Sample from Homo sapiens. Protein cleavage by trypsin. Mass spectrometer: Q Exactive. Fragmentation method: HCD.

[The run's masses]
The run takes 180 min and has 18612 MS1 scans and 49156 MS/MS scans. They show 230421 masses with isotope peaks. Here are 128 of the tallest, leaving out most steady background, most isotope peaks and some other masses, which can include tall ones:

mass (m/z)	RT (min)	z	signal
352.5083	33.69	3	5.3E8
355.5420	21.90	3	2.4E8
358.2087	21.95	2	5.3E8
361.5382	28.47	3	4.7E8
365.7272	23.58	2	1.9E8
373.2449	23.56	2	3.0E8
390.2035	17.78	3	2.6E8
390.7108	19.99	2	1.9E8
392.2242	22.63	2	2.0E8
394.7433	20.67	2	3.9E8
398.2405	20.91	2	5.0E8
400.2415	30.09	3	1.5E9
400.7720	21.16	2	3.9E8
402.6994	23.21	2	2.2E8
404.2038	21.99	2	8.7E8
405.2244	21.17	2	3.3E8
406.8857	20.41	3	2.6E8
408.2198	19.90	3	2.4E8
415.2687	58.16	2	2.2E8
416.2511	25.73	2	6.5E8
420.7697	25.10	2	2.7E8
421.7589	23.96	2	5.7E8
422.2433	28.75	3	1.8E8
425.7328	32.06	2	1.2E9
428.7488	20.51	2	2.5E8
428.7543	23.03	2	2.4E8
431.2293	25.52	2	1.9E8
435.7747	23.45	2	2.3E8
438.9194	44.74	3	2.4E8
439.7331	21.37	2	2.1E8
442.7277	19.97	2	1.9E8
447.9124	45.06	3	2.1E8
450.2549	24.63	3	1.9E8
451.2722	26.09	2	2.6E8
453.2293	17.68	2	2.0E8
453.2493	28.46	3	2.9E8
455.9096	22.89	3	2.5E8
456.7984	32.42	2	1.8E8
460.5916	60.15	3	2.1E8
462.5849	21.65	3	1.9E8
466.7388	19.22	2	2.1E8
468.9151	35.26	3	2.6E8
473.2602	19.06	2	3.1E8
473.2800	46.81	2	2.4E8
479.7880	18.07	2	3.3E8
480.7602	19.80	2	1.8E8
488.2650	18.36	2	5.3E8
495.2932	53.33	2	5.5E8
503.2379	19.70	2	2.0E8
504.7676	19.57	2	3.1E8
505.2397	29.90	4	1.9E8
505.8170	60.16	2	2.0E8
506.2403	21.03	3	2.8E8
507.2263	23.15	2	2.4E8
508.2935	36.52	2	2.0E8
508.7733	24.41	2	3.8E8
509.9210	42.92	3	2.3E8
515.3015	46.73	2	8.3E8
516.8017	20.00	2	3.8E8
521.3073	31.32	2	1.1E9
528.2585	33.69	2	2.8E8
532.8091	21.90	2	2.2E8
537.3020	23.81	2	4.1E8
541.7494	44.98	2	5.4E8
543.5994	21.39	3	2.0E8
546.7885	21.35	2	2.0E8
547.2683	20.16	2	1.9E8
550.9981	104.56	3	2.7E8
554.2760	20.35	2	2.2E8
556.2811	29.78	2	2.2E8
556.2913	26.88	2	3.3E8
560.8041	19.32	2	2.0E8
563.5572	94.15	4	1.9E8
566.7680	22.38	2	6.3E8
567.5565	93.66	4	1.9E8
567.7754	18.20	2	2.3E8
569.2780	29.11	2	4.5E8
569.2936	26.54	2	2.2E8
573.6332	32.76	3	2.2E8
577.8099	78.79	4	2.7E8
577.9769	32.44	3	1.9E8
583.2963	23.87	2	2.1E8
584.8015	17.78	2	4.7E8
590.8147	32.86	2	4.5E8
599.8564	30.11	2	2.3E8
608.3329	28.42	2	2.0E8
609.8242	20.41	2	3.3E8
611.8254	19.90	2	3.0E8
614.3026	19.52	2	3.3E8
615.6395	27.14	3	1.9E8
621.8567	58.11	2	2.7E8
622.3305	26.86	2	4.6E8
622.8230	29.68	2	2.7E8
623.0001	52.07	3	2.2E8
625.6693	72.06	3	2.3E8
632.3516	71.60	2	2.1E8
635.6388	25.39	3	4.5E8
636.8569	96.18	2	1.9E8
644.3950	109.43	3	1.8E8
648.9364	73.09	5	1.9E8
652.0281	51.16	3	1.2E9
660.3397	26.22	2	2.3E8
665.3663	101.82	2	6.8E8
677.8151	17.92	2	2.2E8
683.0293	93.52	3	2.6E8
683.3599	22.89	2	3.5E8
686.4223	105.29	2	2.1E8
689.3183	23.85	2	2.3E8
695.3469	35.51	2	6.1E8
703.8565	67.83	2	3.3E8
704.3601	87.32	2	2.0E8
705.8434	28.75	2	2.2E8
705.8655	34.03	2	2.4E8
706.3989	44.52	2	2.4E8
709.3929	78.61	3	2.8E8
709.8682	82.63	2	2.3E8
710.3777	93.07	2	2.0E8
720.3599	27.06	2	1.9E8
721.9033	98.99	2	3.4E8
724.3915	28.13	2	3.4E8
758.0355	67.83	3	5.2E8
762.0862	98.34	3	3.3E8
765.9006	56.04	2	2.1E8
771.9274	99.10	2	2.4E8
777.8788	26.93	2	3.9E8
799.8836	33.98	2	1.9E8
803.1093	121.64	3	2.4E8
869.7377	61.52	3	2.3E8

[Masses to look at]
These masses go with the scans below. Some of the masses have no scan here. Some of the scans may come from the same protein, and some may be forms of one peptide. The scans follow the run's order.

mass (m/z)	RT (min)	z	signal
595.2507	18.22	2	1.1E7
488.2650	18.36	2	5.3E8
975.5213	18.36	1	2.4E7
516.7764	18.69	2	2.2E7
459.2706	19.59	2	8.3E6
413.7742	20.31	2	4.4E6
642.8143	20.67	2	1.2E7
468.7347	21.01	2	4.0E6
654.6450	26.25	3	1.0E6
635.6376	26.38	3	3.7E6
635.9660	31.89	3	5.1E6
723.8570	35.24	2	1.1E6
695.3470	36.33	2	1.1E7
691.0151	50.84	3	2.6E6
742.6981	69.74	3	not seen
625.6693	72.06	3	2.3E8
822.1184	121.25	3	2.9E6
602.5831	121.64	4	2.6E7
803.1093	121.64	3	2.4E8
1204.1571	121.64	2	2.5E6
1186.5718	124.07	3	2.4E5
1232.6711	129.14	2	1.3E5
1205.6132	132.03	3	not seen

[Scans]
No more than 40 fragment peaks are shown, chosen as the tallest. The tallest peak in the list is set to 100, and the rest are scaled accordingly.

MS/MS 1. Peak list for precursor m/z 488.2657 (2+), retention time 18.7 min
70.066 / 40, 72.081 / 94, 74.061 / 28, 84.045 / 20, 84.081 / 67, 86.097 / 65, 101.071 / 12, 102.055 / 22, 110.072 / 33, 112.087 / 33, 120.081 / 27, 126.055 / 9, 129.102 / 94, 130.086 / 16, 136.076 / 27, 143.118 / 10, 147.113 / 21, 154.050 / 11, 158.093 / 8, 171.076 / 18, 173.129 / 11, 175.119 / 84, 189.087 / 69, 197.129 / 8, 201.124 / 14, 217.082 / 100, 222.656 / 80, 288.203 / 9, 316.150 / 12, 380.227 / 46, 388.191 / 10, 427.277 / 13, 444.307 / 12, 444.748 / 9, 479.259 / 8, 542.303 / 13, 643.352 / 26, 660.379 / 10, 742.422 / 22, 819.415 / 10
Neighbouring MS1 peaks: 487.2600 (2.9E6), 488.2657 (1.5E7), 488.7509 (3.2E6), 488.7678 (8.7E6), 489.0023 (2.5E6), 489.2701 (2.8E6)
What each peak is:
m/z 175.119: y1
m/z 444.307: y3
m/z 660.379: y5
m/z 380.227: y6²⁺
m/z 444.748: y7²⁺
m/z 217.082: b2
m/z 316.150: b3
m/z 158.093: y1-NH3
m/z 427.277: y3-NH3
m/z 542.303: y4-NH3
m/z 643.352: y5-NH3
m/z 742.422: y6-NH3
m/z 189.087: a2
m/z 479.259: prec-H2O²⁺
m/z 173.129: int. VT-CO
m/z 201.124: int. VT
m/z 72.081: imm V
m/z 74.061: imm T
m/z 84.045: imm E-H2O
m/z 86.097: imm L/I
m/z 102.055: imm E
m/z 112.087: imm R-NH3
Leading candidate: SEVTDLRR (almost certain, 98%)
Protein: Keratin, type I cytoskeletal 19 (KRT19, P08727) (or a close relative)

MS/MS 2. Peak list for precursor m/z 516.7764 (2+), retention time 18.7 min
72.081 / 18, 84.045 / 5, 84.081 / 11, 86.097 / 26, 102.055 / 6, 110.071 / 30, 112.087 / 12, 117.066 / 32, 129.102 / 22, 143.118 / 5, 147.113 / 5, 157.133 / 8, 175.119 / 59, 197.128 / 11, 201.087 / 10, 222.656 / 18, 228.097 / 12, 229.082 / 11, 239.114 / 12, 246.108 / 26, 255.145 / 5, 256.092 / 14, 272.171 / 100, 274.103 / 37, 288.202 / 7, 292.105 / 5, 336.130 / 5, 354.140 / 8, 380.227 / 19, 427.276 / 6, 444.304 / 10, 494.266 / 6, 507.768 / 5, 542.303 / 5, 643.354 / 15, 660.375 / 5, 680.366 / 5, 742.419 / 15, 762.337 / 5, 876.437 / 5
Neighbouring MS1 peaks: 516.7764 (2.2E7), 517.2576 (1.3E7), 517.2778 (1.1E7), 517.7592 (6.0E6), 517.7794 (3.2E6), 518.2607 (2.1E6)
Compared with scan 1, the neutral mass is about 57.02 Da heavier. Shared peaks include scan 1's y1, y3, y5 and y6²⁺. Shifted by that mass: scan 1's b2 to 274.103.
What each peak is:
m/z 175.119: y1
m/z 444.304: y3
m/z 660.375: y5
m/z 380.227: y6²⁺
m/z 274.103: b2
m/z 427.276: y3-NH3
m/z 542.303: y4-NH3
m/z 643.354: y5-NH3
m/z 742.419: y6-NH3
m/z 256.092: b2-H2O
m/z 117.066: a1
m/z 246.108: a2
m/z 507.768: prec-H2O²⁺
m/z 72.081: imm V
m/z 84.045: imm E-H2O
m/z 86.097: imm L/I
m/z 102.055: imm E
m/z 112.087: imm R-NH3
Leading candidate: [Carbamidomethyl]-SEVTDLRR (more likely than not, 70%)
Protein: Keratin, type I cytoskeletal 19 (KRT19, P08727) (or a close relative), if the peptide is right

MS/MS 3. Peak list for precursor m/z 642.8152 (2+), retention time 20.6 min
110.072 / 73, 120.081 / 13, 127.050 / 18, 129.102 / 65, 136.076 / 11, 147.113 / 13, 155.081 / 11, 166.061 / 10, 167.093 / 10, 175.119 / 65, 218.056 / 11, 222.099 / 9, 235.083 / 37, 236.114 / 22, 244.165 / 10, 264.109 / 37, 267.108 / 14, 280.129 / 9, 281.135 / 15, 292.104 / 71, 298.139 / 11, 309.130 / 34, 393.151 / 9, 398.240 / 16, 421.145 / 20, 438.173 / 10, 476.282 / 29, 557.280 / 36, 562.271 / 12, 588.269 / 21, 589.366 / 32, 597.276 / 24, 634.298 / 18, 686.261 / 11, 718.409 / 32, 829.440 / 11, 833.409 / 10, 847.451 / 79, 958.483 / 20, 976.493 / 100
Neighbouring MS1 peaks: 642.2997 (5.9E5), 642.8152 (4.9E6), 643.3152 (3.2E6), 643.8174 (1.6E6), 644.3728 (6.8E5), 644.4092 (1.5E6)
What each peak is:
m/z 175.119: y1
m/z 476.282: y4
m/z 589.366: y5
m/z 718.409: y6
m/z 847.451: y7
m/z 976.493: y8
m/z 557.280: y9²⁺
m/z 309.130: b2
m/z 438.173: b3
m/z 829.440: y7-H2O
m/z 958.483: y8-H2O
m/z 292.104: b2-NH3
m/z 421.145: b3-NH3
m/z 281.135: a2
m/z 634.298: prec-NH3²⁺
m/z 267.108: int. HE
m/z 110.072: imm H
Leading candidate: [Carbamidomethyl]-NHEEEISTLR (more likely than not, 75%); or NH[Carbamidomethyl]EEEISTLR (less likely, 5%)
Protein: Keratin, type I cytoskeletal 19 (KRT19, P08727) (or a close relative)

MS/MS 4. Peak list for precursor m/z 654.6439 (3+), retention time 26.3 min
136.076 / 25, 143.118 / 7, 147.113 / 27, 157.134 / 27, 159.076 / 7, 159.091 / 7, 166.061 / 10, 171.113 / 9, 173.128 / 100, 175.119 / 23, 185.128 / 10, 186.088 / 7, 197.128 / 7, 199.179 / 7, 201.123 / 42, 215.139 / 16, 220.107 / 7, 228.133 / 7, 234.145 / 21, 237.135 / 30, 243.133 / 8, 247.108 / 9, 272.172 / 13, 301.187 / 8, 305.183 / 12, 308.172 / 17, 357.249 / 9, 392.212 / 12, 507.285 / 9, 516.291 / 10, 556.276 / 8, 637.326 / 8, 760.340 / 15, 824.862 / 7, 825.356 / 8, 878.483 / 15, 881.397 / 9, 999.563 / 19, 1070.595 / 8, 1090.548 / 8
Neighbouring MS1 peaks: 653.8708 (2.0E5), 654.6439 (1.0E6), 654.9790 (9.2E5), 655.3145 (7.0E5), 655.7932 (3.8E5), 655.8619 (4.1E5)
What each peak is:
m/z 147.113: y1
m/z 234.145: y2
m/z 305.183: y3
m/z 392.212: y4
m/z 760.340: y13²⁺
m/z 824.862: y14²⁺
m/z 881.397: y15²⁺
m/z 201.123: b2
m/z 173.128: a2
m/z 159.076: int. SA
m/z 186.088: int. GQ
m/z 215.139: int. LE-CO
m/z 228.133: int. NL
m/z 243.133: int. LE
m/z 136.076: imm Y
m/z 825.356: y14²⁺ 13C
Leading candidate: SLLEGQEDH[Carbamidomethyl]YNNLSASK (about even, 60%)
Protein: Keratin, type I cytoskeletal 19 (KRT19, P08727) (or a close relative), if the peptide is right

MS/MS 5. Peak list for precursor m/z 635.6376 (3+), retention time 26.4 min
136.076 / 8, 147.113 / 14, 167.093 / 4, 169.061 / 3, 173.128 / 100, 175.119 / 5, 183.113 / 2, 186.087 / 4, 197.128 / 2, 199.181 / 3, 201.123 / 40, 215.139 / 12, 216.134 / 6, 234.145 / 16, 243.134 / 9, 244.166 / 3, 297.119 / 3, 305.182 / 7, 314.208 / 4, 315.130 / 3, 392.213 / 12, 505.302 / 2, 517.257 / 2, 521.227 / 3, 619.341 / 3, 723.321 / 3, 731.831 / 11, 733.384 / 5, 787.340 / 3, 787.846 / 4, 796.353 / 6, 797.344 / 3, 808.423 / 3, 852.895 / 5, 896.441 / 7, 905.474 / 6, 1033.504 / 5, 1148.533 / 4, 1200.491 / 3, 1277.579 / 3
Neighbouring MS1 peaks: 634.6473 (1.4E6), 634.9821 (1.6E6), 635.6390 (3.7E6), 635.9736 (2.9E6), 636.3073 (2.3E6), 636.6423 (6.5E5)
What each peak is:
m/z 147.113: y1
m/z 234.145: y2
m/z 305.182: y3
m/z 392.213: y4
m/z 505.302: y5
m/z 619.341: y6
m/z 733.384: y7
m/z 896.441: y8
m/z 1033.504: y9
m/z 517.257: y9²⁺
m/z 1148.533: y10
m/z 1277.579: y11
m/z 731.831: y13²⁺
m/z 796.353: y14²⁺
m/z 852.895: y15²⁺
m/z 201.123: b2
m/z 314.208: b3
m/z 216.134: y2-H2O
m/z 723.321: y13-NH3²⁺
m/z 787.340: y14-H2O²⁺
m/z 787.846: y14-NH3²⁺
m/z 183.113: b2-H2O
m/z 173.128: a2
m/z 186.087: int. GQ
m/z 215.139: int. LE-CO
m/z 243.134: int. LE
m/z 297.119: int. EGQ-H2O
m/z 315.130: int. EGQ
m/z 136.076: imm Y
Leading candidate: SLLEGQEDHYNNLSASK (almost certain, 99%)
Protein: Keratin, type I cytoskeletal 19 (KRT19, P08727) (or a close relative)

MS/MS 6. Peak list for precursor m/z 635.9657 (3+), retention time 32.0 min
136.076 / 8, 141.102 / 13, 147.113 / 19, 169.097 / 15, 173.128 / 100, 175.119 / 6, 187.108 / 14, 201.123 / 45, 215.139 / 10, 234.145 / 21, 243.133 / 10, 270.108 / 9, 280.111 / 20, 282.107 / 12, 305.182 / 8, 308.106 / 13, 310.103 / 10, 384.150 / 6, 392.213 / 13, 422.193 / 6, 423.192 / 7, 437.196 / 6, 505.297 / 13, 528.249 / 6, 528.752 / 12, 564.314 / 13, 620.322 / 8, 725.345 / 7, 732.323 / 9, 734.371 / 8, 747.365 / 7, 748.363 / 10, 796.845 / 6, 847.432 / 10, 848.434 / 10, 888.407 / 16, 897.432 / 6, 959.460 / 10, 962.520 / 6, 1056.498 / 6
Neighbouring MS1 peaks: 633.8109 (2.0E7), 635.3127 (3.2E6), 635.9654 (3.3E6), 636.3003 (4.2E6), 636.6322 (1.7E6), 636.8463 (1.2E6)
Relative to scan 5, this peptide measures about 0.98 Da heavier. The peaks in common include that scan's b2, y1, y2, y3, y4 and y5. Shifted by that mass, divided by the ion's charge: scan 5's y6 to 620.322, y7 to 734.371, y8 to 897.432, y13²⁺ to 732.323, y14²⁺ to 796.845.
What each peak is:
m/z 147.113: y1
m/z 234.145: y2
m/z 305.182: y3
m/z 392.213: y4
m/z 505.297: y5
m/z 620.322: y6
m/z 734.371: y7
m/z 897.432: y8
m/z 732.323: y13²⁺
m/z 796.845: y14²⁺
m/z 201.123: b2
m/z 173.128: a2
m/z 215.139: int. LE-CO
m/z 243.133: int. LE
m/z 136.076: imm Y
Leading candidate: SLLEGQEDHYNN[Deamidated]LSASK (highly likely, 95%)
Protein: Keratin, type I cytoskeletal 19 (KRT19, P08727) (or a close relative)

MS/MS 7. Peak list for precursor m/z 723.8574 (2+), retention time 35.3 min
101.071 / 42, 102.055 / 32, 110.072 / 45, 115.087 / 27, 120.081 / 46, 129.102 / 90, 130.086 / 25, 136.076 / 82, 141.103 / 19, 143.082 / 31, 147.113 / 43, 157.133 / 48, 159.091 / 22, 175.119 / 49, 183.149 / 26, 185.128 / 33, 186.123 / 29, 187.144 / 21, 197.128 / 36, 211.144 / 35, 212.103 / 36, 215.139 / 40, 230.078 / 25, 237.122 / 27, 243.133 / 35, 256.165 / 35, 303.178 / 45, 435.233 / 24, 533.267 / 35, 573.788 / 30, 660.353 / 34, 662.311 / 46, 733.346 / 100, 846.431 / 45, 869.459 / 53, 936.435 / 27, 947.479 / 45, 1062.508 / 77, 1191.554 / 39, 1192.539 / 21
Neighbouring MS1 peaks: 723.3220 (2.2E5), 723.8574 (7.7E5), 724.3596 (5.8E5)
What each peak is:
m/z 175.119: y1
m/z 533.267: y4
m/z 662.311: y5
m/z 733.346: y6
m/z 846.431: y7
m/z 947.479: y8
m/z 1062.508: y9
m/z 1191.554: y10
m/z 143.082: b2
m/z 256.165: b3
m/z 115.087: a2
m/z 102.055: imm E
Leading candidate: AALEDTLAETE[Carbamidomethyl]AR (about even, 55%)
Protein: Keratin, type I cytoskeletal 19 (KRT19, P08727) (or a close relative), if the peptide is right

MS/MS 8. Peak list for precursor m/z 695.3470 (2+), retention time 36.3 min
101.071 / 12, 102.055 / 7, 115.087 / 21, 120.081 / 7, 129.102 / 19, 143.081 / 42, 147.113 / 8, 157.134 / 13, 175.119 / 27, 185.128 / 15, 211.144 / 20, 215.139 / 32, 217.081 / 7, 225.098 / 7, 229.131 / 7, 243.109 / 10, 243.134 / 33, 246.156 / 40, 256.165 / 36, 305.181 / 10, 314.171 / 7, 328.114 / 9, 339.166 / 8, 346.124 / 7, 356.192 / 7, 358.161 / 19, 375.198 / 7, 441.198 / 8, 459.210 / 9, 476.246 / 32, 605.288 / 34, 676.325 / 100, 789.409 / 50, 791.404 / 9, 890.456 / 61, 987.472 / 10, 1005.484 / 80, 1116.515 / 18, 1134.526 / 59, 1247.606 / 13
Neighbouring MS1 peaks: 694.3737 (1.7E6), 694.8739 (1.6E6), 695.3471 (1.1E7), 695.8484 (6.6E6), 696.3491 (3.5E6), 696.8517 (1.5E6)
What each peak is:
m/z 175.119: y1
m/z 246.156: y2
m/z 375.198: y3
m/z 476.246: y4
m/z 605.288: y5
m/z 676.325: y6
m/z 789.409: y7
m/z 890.456: y8
m/z 1005.484: y9
m/z 1134.526: y10
m/z 1247.606: y11
m/z 143.081: b2
m/z 256.165: b3
m/z 229.131: y2-NH3
m/z 987.472: y9-H2O
m/z 1116.515: y10-H2O
m/z 115.087: a2
m/z 157.134: int. AL-CO
m/z 185.128: int. AL
m/z 215.139: int. TL
m/z 217.081: int. DT
m/z 243.134: int. LE
m/z 314.171: int. ALE
m/z 328.114: int. EDT-H2O
m/z 346.124: int. EDT
m/z 358.161: int. LED
m/z 459.210: int. LEDT
m/z 102.055: imm E
Leading candidate: AALEDTLAETEAR (almost certain, 99%)
Protein: Keratin, type I cytoskeletal 19 (KRT19, P08727) (or a close relative)

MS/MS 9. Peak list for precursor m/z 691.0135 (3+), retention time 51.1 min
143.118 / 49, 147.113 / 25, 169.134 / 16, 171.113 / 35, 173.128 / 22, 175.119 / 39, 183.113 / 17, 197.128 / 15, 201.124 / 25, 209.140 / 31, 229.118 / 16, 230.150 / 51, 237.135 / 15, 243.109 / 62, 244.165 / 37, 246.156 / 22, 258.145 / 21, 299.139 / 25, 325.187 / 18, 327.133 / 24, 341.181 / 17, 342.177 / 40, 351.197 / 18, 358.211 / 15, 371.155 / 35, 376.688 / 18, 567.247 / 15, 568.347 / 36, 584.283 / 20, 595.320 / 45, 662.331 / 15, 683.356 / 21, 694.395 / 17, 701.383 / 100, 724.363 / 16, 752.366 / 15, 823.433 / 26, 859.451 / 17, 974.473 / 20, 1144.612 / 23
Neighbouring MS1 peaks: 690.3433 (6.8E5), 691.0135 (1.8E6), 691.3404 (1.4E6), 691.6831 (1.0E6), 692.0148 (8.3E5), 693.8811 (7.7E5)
What each peak is:
m/z 147.113: y1
m/z 701.383: y7
m/z 351.197: y7²⁺
m/z 859.451: y9
m/z 974.473: y10
m/z 243.109: b2
m/z 342.177: b3
m/z 584.283: b6
m/z 201.124: y2-NH3
m/z 567.247: b6-NH3
m/z 752.366: b8-H2O
m/z 371.155: int. DSAP
Leading candidate: [Carbamidomethyl]-GQVGGQVSVEVDSAPGTDLAK (about even, 40%)
Protein: Keratin, type I cytoskeletal 19 (KRT19, P08727) (or a close relative), if the peptide is right

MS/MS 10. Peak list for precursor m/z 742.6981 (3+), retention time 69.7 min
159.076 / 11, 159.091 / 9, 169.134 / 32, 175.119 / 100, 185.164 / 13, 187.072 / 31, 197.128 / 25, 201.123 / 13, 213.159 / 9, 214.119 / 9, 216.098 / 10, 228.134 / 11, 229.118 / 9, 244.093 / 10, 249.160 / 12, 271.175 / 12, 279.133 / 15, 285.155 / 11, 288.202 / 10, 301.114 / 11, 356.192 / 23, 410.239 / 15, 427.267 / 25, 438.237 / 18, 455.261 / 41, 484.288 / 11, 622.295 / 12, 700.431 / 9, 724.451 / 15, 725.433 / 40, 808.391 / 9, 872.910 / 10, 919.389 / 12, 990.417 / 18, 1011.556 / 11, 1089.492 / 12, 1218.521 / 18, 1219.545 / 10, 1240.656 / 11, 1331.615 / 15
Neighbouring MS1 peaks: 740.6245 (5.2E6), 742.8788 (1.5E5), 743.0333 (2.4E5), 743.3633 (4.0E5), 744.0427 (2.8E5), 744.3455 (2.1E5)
What each peak is:
m/z 175.119: y1
m/z 288.202: y2
m/z 622.295: y5
m/z 919.389: y7
m/z 990.417: y8
m/z 1089.492: y9
m/z 1218.521: y10
m/z 1331.615: y11
m/z 808.391: y14²⁺
m/z 872.910: y15²⁺
m/z 187.072: b2
m/z 271.175: y2-NH3
m/z 159.076: a2
m/z 285.155: int. GNL
m/z 301.114: int. EGN
Leading candidate: GEVPVEGNLLEVAC[Carbamidomethyl]HC[Carbamidomethyl]SSLR (highly likely, 90%)
Protein: Supervillin (SVIL, O95425)

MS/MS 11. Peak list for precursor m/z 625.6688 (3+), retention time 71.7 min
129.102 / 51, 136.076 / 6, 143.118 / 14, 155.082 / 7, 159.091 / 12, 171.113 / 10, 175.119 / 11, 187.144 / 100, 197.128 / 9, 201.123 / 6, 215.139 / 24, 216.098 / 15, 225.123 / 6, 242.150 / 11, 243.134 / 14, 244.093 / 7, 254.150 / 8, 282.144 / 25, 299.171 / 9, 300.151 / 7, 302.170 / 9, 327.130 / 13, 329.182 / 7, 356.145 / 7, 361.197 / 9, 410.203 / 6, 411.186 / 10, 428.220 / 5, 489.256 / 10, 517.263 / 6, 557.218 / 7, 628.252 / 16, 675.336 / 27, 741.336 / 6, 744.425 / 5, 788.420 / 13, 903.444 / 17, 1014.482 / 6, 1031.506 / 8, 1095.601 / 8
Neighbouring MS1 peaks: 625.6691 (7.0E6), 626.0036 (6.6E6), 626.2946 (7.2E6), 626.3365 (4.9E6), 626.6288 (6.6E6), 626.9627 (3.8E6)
What each peak is: -
Leading candidate: unknown

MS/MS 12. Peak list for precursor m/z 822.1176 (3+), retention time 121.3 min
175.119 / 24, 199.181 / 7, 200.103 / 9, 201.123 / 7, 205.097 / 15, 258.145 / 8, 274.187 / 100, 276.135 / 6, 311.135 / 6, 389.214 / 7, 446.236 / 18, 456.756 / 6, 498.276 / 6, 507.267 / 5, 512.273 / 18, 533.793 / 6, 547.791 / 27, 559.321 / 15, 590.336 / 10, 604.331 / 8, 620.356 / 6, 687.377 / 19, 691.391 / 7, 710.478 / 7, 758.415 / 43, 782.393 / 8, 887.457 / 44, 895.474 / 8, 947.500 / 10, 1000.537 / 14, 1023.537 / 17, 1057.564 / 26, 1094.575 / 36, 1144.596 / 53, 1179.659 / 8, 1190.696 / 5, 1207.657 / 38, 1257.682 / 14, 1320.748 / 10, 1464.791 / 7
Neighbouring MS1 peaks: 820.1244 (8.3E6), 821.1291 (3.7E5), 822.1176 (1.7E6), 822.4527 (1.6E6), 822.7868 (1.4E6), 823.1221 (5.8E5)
What each peak is:
m/z 175.119: y1
m/z 274.187: y2
m/z 389.214: y3
m/z 446.236: y4
m/z 559.321: y5
m/z 687.377: y6
m/z 758.415: y7
m/z 887.457: y8
m/z 1000.537: y9
m/z 1057.564: y10
m/z 1144.596: y11
m/z 1257.682: y12
m/z 205.097: b2
m/z 276.135: b3
m/z 782.393: b7
m/z 895.474: b8
m/z 1023.537: b9
m/z 512.273: b9²⁺
m/z 1094.575: b10
m/z 547.791: b10²⁺
m/z 1207.657: b11
m/z 604.331: b11²⁺
m/z 1320.748: b12
m/z 1464.791: b14
m/z 1179.659: a11
m/z 200.103: int. AQ
m/z 201.123: int. IS
m/z 258.145: int. ISG
m/z 507.267: int. QLAH[Carbamidomethyl]
Leading candidate: FGAQLAH[Carbamidomethyl]IQALISGIEAQLGDVR (more likely than not, 70%)
Protein: Keratin, type I cytoskeletal 19 (KRT19, P08727) (or a close relative), if the peptide is right

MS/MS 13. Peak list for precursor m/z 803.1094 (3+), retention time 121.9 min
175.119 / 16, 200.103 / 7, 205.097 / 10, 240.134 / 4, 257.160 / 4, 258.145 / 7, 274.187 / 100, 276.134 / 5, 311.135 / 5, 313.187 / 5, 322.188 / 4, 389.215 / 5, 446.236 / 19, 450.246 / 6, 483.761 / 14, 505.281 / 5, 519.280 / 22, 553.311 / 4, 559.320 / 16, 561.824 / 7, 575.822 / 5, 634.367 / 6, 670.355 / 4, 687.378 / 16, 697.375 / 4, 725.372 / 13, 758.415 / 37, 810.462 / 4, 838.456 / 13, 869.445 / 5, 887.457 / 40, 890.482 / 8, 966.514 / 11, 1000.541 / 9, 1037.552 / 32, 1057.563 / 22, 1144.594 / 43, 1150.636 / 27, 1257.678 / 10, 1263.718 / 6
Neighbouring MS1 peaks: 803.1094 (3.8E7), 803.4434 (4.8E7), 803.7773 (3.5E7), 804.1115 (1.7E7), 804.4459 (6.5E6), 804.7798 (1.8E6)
What each peak is:
m/z 175.119: y1
m/z 274.187: y2
m/z 389.215: y3
m/z 446.236: y4
m/z 559.320: y5
m/z 687.378: y6
m/z 758.415: y7
m/z 887.457: y8
m/z 1000.541: y9
m/z 1057.563: y10
m/z 1144.594: y11
m/z 1257.678: y12
m/z 205.097: b2
m/z 276.134: b3
m/z 725.372: b7
m/z 838.456: b8
m/z 966.514: b9
m/z 483.761: b9²⁺
m/z 1037.552: b10
m/z 519.280: b10²⁺
m/z 1150.636: b11
m/z 575.822: b11²⁺
m/z 1263.718: b12
m/z 257.160: y2-NH3
m/z 670.355: y6-NH3
m/z 869.445: y8-H2O
m/z 697.375: a7
m/z 810.462: a8
m/z 200.103: int. AQ
m/z 240.134: int. ISG-H2O
m/z 258.145: int. ISG
m/z 313.187: int. AQL
m/z 322.188: int. LAH
m/z 450.246: int. QLAH
Leading candidate: FGAQLAHIQALISGIEAQLGDVR (almost certain, 99%)
Protein: Keratin, type I cytoskeletal 19 (KRT19, P08727) (or a close relative)

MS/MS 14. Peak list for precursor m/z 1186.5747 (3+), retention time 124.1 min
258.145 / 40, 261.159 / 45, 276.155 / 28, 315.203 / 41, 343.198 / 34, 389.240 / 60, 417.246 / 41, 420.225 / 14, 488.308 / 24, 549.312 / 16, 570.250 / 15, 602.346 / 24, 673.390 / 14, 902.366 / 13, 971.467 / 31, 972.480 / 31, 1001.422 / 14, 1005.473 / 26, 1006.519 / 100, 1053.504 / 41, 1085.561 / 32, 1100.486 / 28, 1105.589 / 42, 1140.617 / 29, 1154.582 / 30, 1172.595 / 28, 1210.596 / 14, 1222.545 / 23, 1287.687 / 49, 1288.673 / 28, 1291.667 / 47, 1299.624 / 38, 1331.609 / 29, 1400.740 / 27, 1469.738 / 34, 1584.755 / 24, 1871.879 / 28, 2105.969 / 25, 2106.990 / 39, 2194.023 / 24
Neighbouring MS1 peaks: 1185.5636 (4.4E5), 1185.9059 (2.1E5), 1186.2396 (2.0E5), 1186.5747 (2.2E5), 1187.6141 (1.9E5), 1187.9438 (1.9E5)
What each peak is:
m/z 276.155: y2
m/z 389.240: y3
m/z 488.308: y4
m/z 602.346: y5
m/z 673.390: y6
m/z 1006.519: y9
m/z 1105.589: y10
m/z 1291.667: y11
m/z 1871.879: y15
m/z 1053.504: y17²⁺
m/z 343.198: b4
m/z 258.145: y2-H2O
m/z 315.203: a4
Leading candidate: ASALNSGDC[Carbamidomethyl]FLLLSPHC[Carbamidomethyl]C[Carbamidomethyl]FLWVGEFANVIEK picked at isotope +3 (highly likely, 85%)
Protein: Supervillin (SVIL, O95425)

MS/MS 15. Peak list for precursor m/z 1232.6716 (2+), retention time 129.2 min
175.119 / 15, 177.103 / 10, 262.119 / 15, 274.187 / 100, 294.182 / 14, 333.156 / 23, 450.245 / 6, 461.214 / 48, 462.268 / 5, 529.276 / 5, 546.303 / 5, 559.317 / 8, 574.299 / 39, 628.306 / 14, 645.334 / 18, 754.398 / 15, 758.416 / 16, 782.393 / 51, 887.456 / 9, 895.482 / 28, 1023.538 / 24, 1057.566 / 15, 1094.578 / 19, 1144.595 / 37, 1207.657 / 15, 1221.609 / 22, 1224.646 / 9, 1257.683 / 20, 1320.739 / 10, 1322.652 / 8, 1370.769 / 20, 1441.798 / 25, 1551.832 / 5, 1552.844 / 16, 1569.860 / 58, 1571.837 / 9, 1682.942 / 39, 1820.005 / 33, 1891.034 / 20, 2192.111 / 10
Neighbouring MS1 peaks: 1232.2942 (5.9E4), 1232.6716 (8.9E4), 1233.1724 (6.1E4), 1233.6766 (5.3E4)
Against scan 13, the neutral mass is about 57.02 Da heavier. Recurring here: that scan's y1, y2, y5, y7, y8, y10, y11 and y12. Shifted by that mass: that scan's b2 to 262.119, b3 to 333.156, b7 to 782.393, b8 to 895.482, b9 to 1023.538.
What each peak is:
m/z 175.119: y1
m/z 274.187: y2
m/z 559.317: y5
m/z 758.416: y7
m/z 887.456: y8
m/z 1057.566: y10
m/z 1144.595: y11
m/z 1257.683: y12
m/z 1370.769: y13
m/z 1441.798: y14
m/z 1569.860: y15
m/z 1682.942: y16
m/z 1820.005: y17
m/z 1891.034: y18
m/z 262.119: b2
m/z 333.156: b3
m/z 461.214: b4
m/z 574.299: b5
m/z 645.334: b6
m/z 782.393: b7
m/z 895.482: b8
m/z 1023.538: b9
m/z 1094.578: b10
m/z 1207.657: b11
m/z 1320.739: b12
m/z 1551.832: y15-H2O
m/z 1552.844: y15-NH3
m/z 628.306: b6-NH3
m/z 177.103: a1
m/z 546.303: a5
m/z 754.398: a7
m/z 450.245: int. QLAH
Leading candidate: [Carbamidomethyl]-FGAQLAHIQALISGIEAQLGDVR (more likely than not, 75%)
Protein: Keratin, type I cytoskeletal 19 (KRT19, P08727) (or a close relative), if the peptide is right

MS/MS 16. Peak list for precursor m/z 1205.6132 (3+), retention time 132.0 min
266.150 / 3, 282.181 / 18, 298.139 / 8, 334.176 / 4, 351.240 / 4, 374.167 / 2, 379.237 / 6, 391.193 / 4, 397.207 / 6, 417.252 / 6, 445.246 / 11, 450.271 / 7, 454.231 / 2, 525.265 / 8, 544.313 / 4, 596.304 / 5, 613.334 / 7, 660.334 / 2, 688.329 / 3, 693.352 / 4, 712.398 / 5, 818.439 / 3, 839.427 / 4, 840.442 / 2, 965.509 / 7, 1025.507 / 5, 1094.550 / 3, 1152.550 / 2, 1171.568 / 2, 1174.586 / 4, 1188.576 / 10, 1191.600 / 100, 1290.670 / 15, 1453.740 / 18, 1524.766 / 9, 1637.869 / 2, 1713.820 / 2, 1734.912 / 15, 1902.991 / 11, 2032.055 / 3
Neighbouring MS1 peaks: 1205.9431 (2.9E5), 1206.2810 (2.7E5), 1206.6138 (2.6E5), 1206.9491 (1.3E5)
What each peak is:
m/z 391.193: y3
m/z 818.439: y7
m/z 965.509: y8
m/z 1094.550: y9
m/z 1191.600: y10
m/z 596.304: y10²⁺
m/z 1290.670: y11
m/z 1453.740: y12
m/z 1524.766: y13
m/z 1637.869: y14
m/z 1734.912: y15
m/z 1902.991: y17
m/z 334.176: b3
m/z 839.427: b8
m/z 1025.507: b9
m/z 1188.576: b10
m/z 374.167: y3-NH3
m/z 1174.586: y10-NH3
m/z 266.150: int. PAP
m/z 282.181: int. APL
m/z 298.139: int. PAE
m/z 379.237: int. PAPL
m/z 397.207: int. PAEV
m/z 445.246: int. PLAY
m/z 450.271: int. PAPLA
m/z 454.231: int. PAEVG
m/z 525.265: int. PAEVGA
m/z 544.313: int. PLAYV
m/z 613.334: int. PAPLAY
m/z 688.329: int. PEFNSL
Leading candidate: YAVFSTGLWYPAEVGAPAPLAYVPEFNSLLTDR (highly likely, 90%)
Protein: 2-hydroxyacylsphingosine 1-beta-galactosyltransferase (UGT8, Q16880)

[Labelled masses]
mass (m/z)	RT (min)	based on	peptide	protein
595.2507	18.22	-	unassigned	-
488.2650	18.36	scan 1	SEVTDLRR	KRT19 (or a close relative)
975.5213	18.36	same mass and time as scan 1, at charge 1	SEVTDLRR	KRT19 (or a close relative)
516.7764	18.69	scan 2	[Carbamidomethyl]-SEVTDLRR (uncertain)	KRT19 (or a close relative), if the peptide is right
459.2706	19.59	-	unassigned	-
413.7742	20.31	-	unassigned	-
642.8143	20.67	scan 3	[Carbamidomethyl]-NHEEEISTLR (site uncertain)	KRT19 (or a close relative)
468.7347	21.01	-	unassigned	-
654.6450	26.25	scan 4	SLLEGQEDH[Carbamidomethyl]YNNLSASK (uncertain)	KRT19 (or a close relative), if the peptide is right
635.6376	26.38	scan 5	SLLEGQEDHYNNLSASK	KRT19 (or a close relative)
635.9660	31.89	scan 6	SLLEGQEDHYNN[Deamidated]LSASK	KRT19 (or a close relative)
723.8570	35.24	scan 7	AALEDTLAETE[Carbamidomethyl]AR (uncertain)	KRT19 (or a close relative), if the peptide is right
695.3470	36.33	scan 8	AALEDTLAETEAR	KRT19 (or a close relative)
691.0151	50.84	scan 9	[Carbamidomethyl]-GQVGGQVSVEVDSAPGTDLAK (only a guess)	KRT19 (or a close relative), if the peptide is right
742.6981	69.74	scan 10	GEVPVEGNLLEVAC[Carbamidomethyl]HC[Carbamidomethyl]SSLR	SVIL
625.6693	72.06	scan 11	unassigned	-
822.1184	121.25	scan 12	FGAQLAH[Carbamidomethyl]IQALISGIEAQLGDVR (uncertain)	KRT19 (or a close relative), if the peptide is right
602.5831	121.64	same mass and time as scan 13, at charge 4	FGAQLAHIQALISGIEAQLGDVR	KRT19 (or a close relative)
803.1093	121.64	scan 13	FGAQLAHIQALISGIEAQLGDVR	KRT19 (or a close relative)
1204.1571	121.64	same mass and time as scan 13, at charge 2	FGAQLAHIQALISGIEAQLGDVR	KRT19 (or a close relative)
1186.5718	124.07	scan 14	ASALNSGDC[Carbamidomethyl]FLLLSPHC[Carbamidomethyl]C[Carbamidomethyl]FLWVGEFANVIEK picked at isotope +3	SVIL
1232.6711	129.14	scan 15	[Carbamidomethyl]-FGAQLAHIQALISGIEAQLGDVR (uncertain)	KRT19 (or a close relative), if the peptide is right
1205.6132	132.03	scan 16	YAVFSTGLWYPAEVGAPAPLAYVPEFNSLLTDR	UGT8

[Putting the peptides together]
- Scans 1, 3, 5, 6, 8 and 13: 5 peptides of Keratin, type I cytoskeletal 19 (KRT19, P08727). These scans cover residues 217-226, 294-301, 318-353 and 382-398 of its 400 residues. 1 of the peptides could also come from a close relative. Scans 2, 4, 7, 9, 12 and 15 may belong here too.
- Scans 10 and 14: 2 peptides of Supervillin (SVIL, O95425). These scans cover residues 1463-1493 and 1888-1907 of its 2214 residues.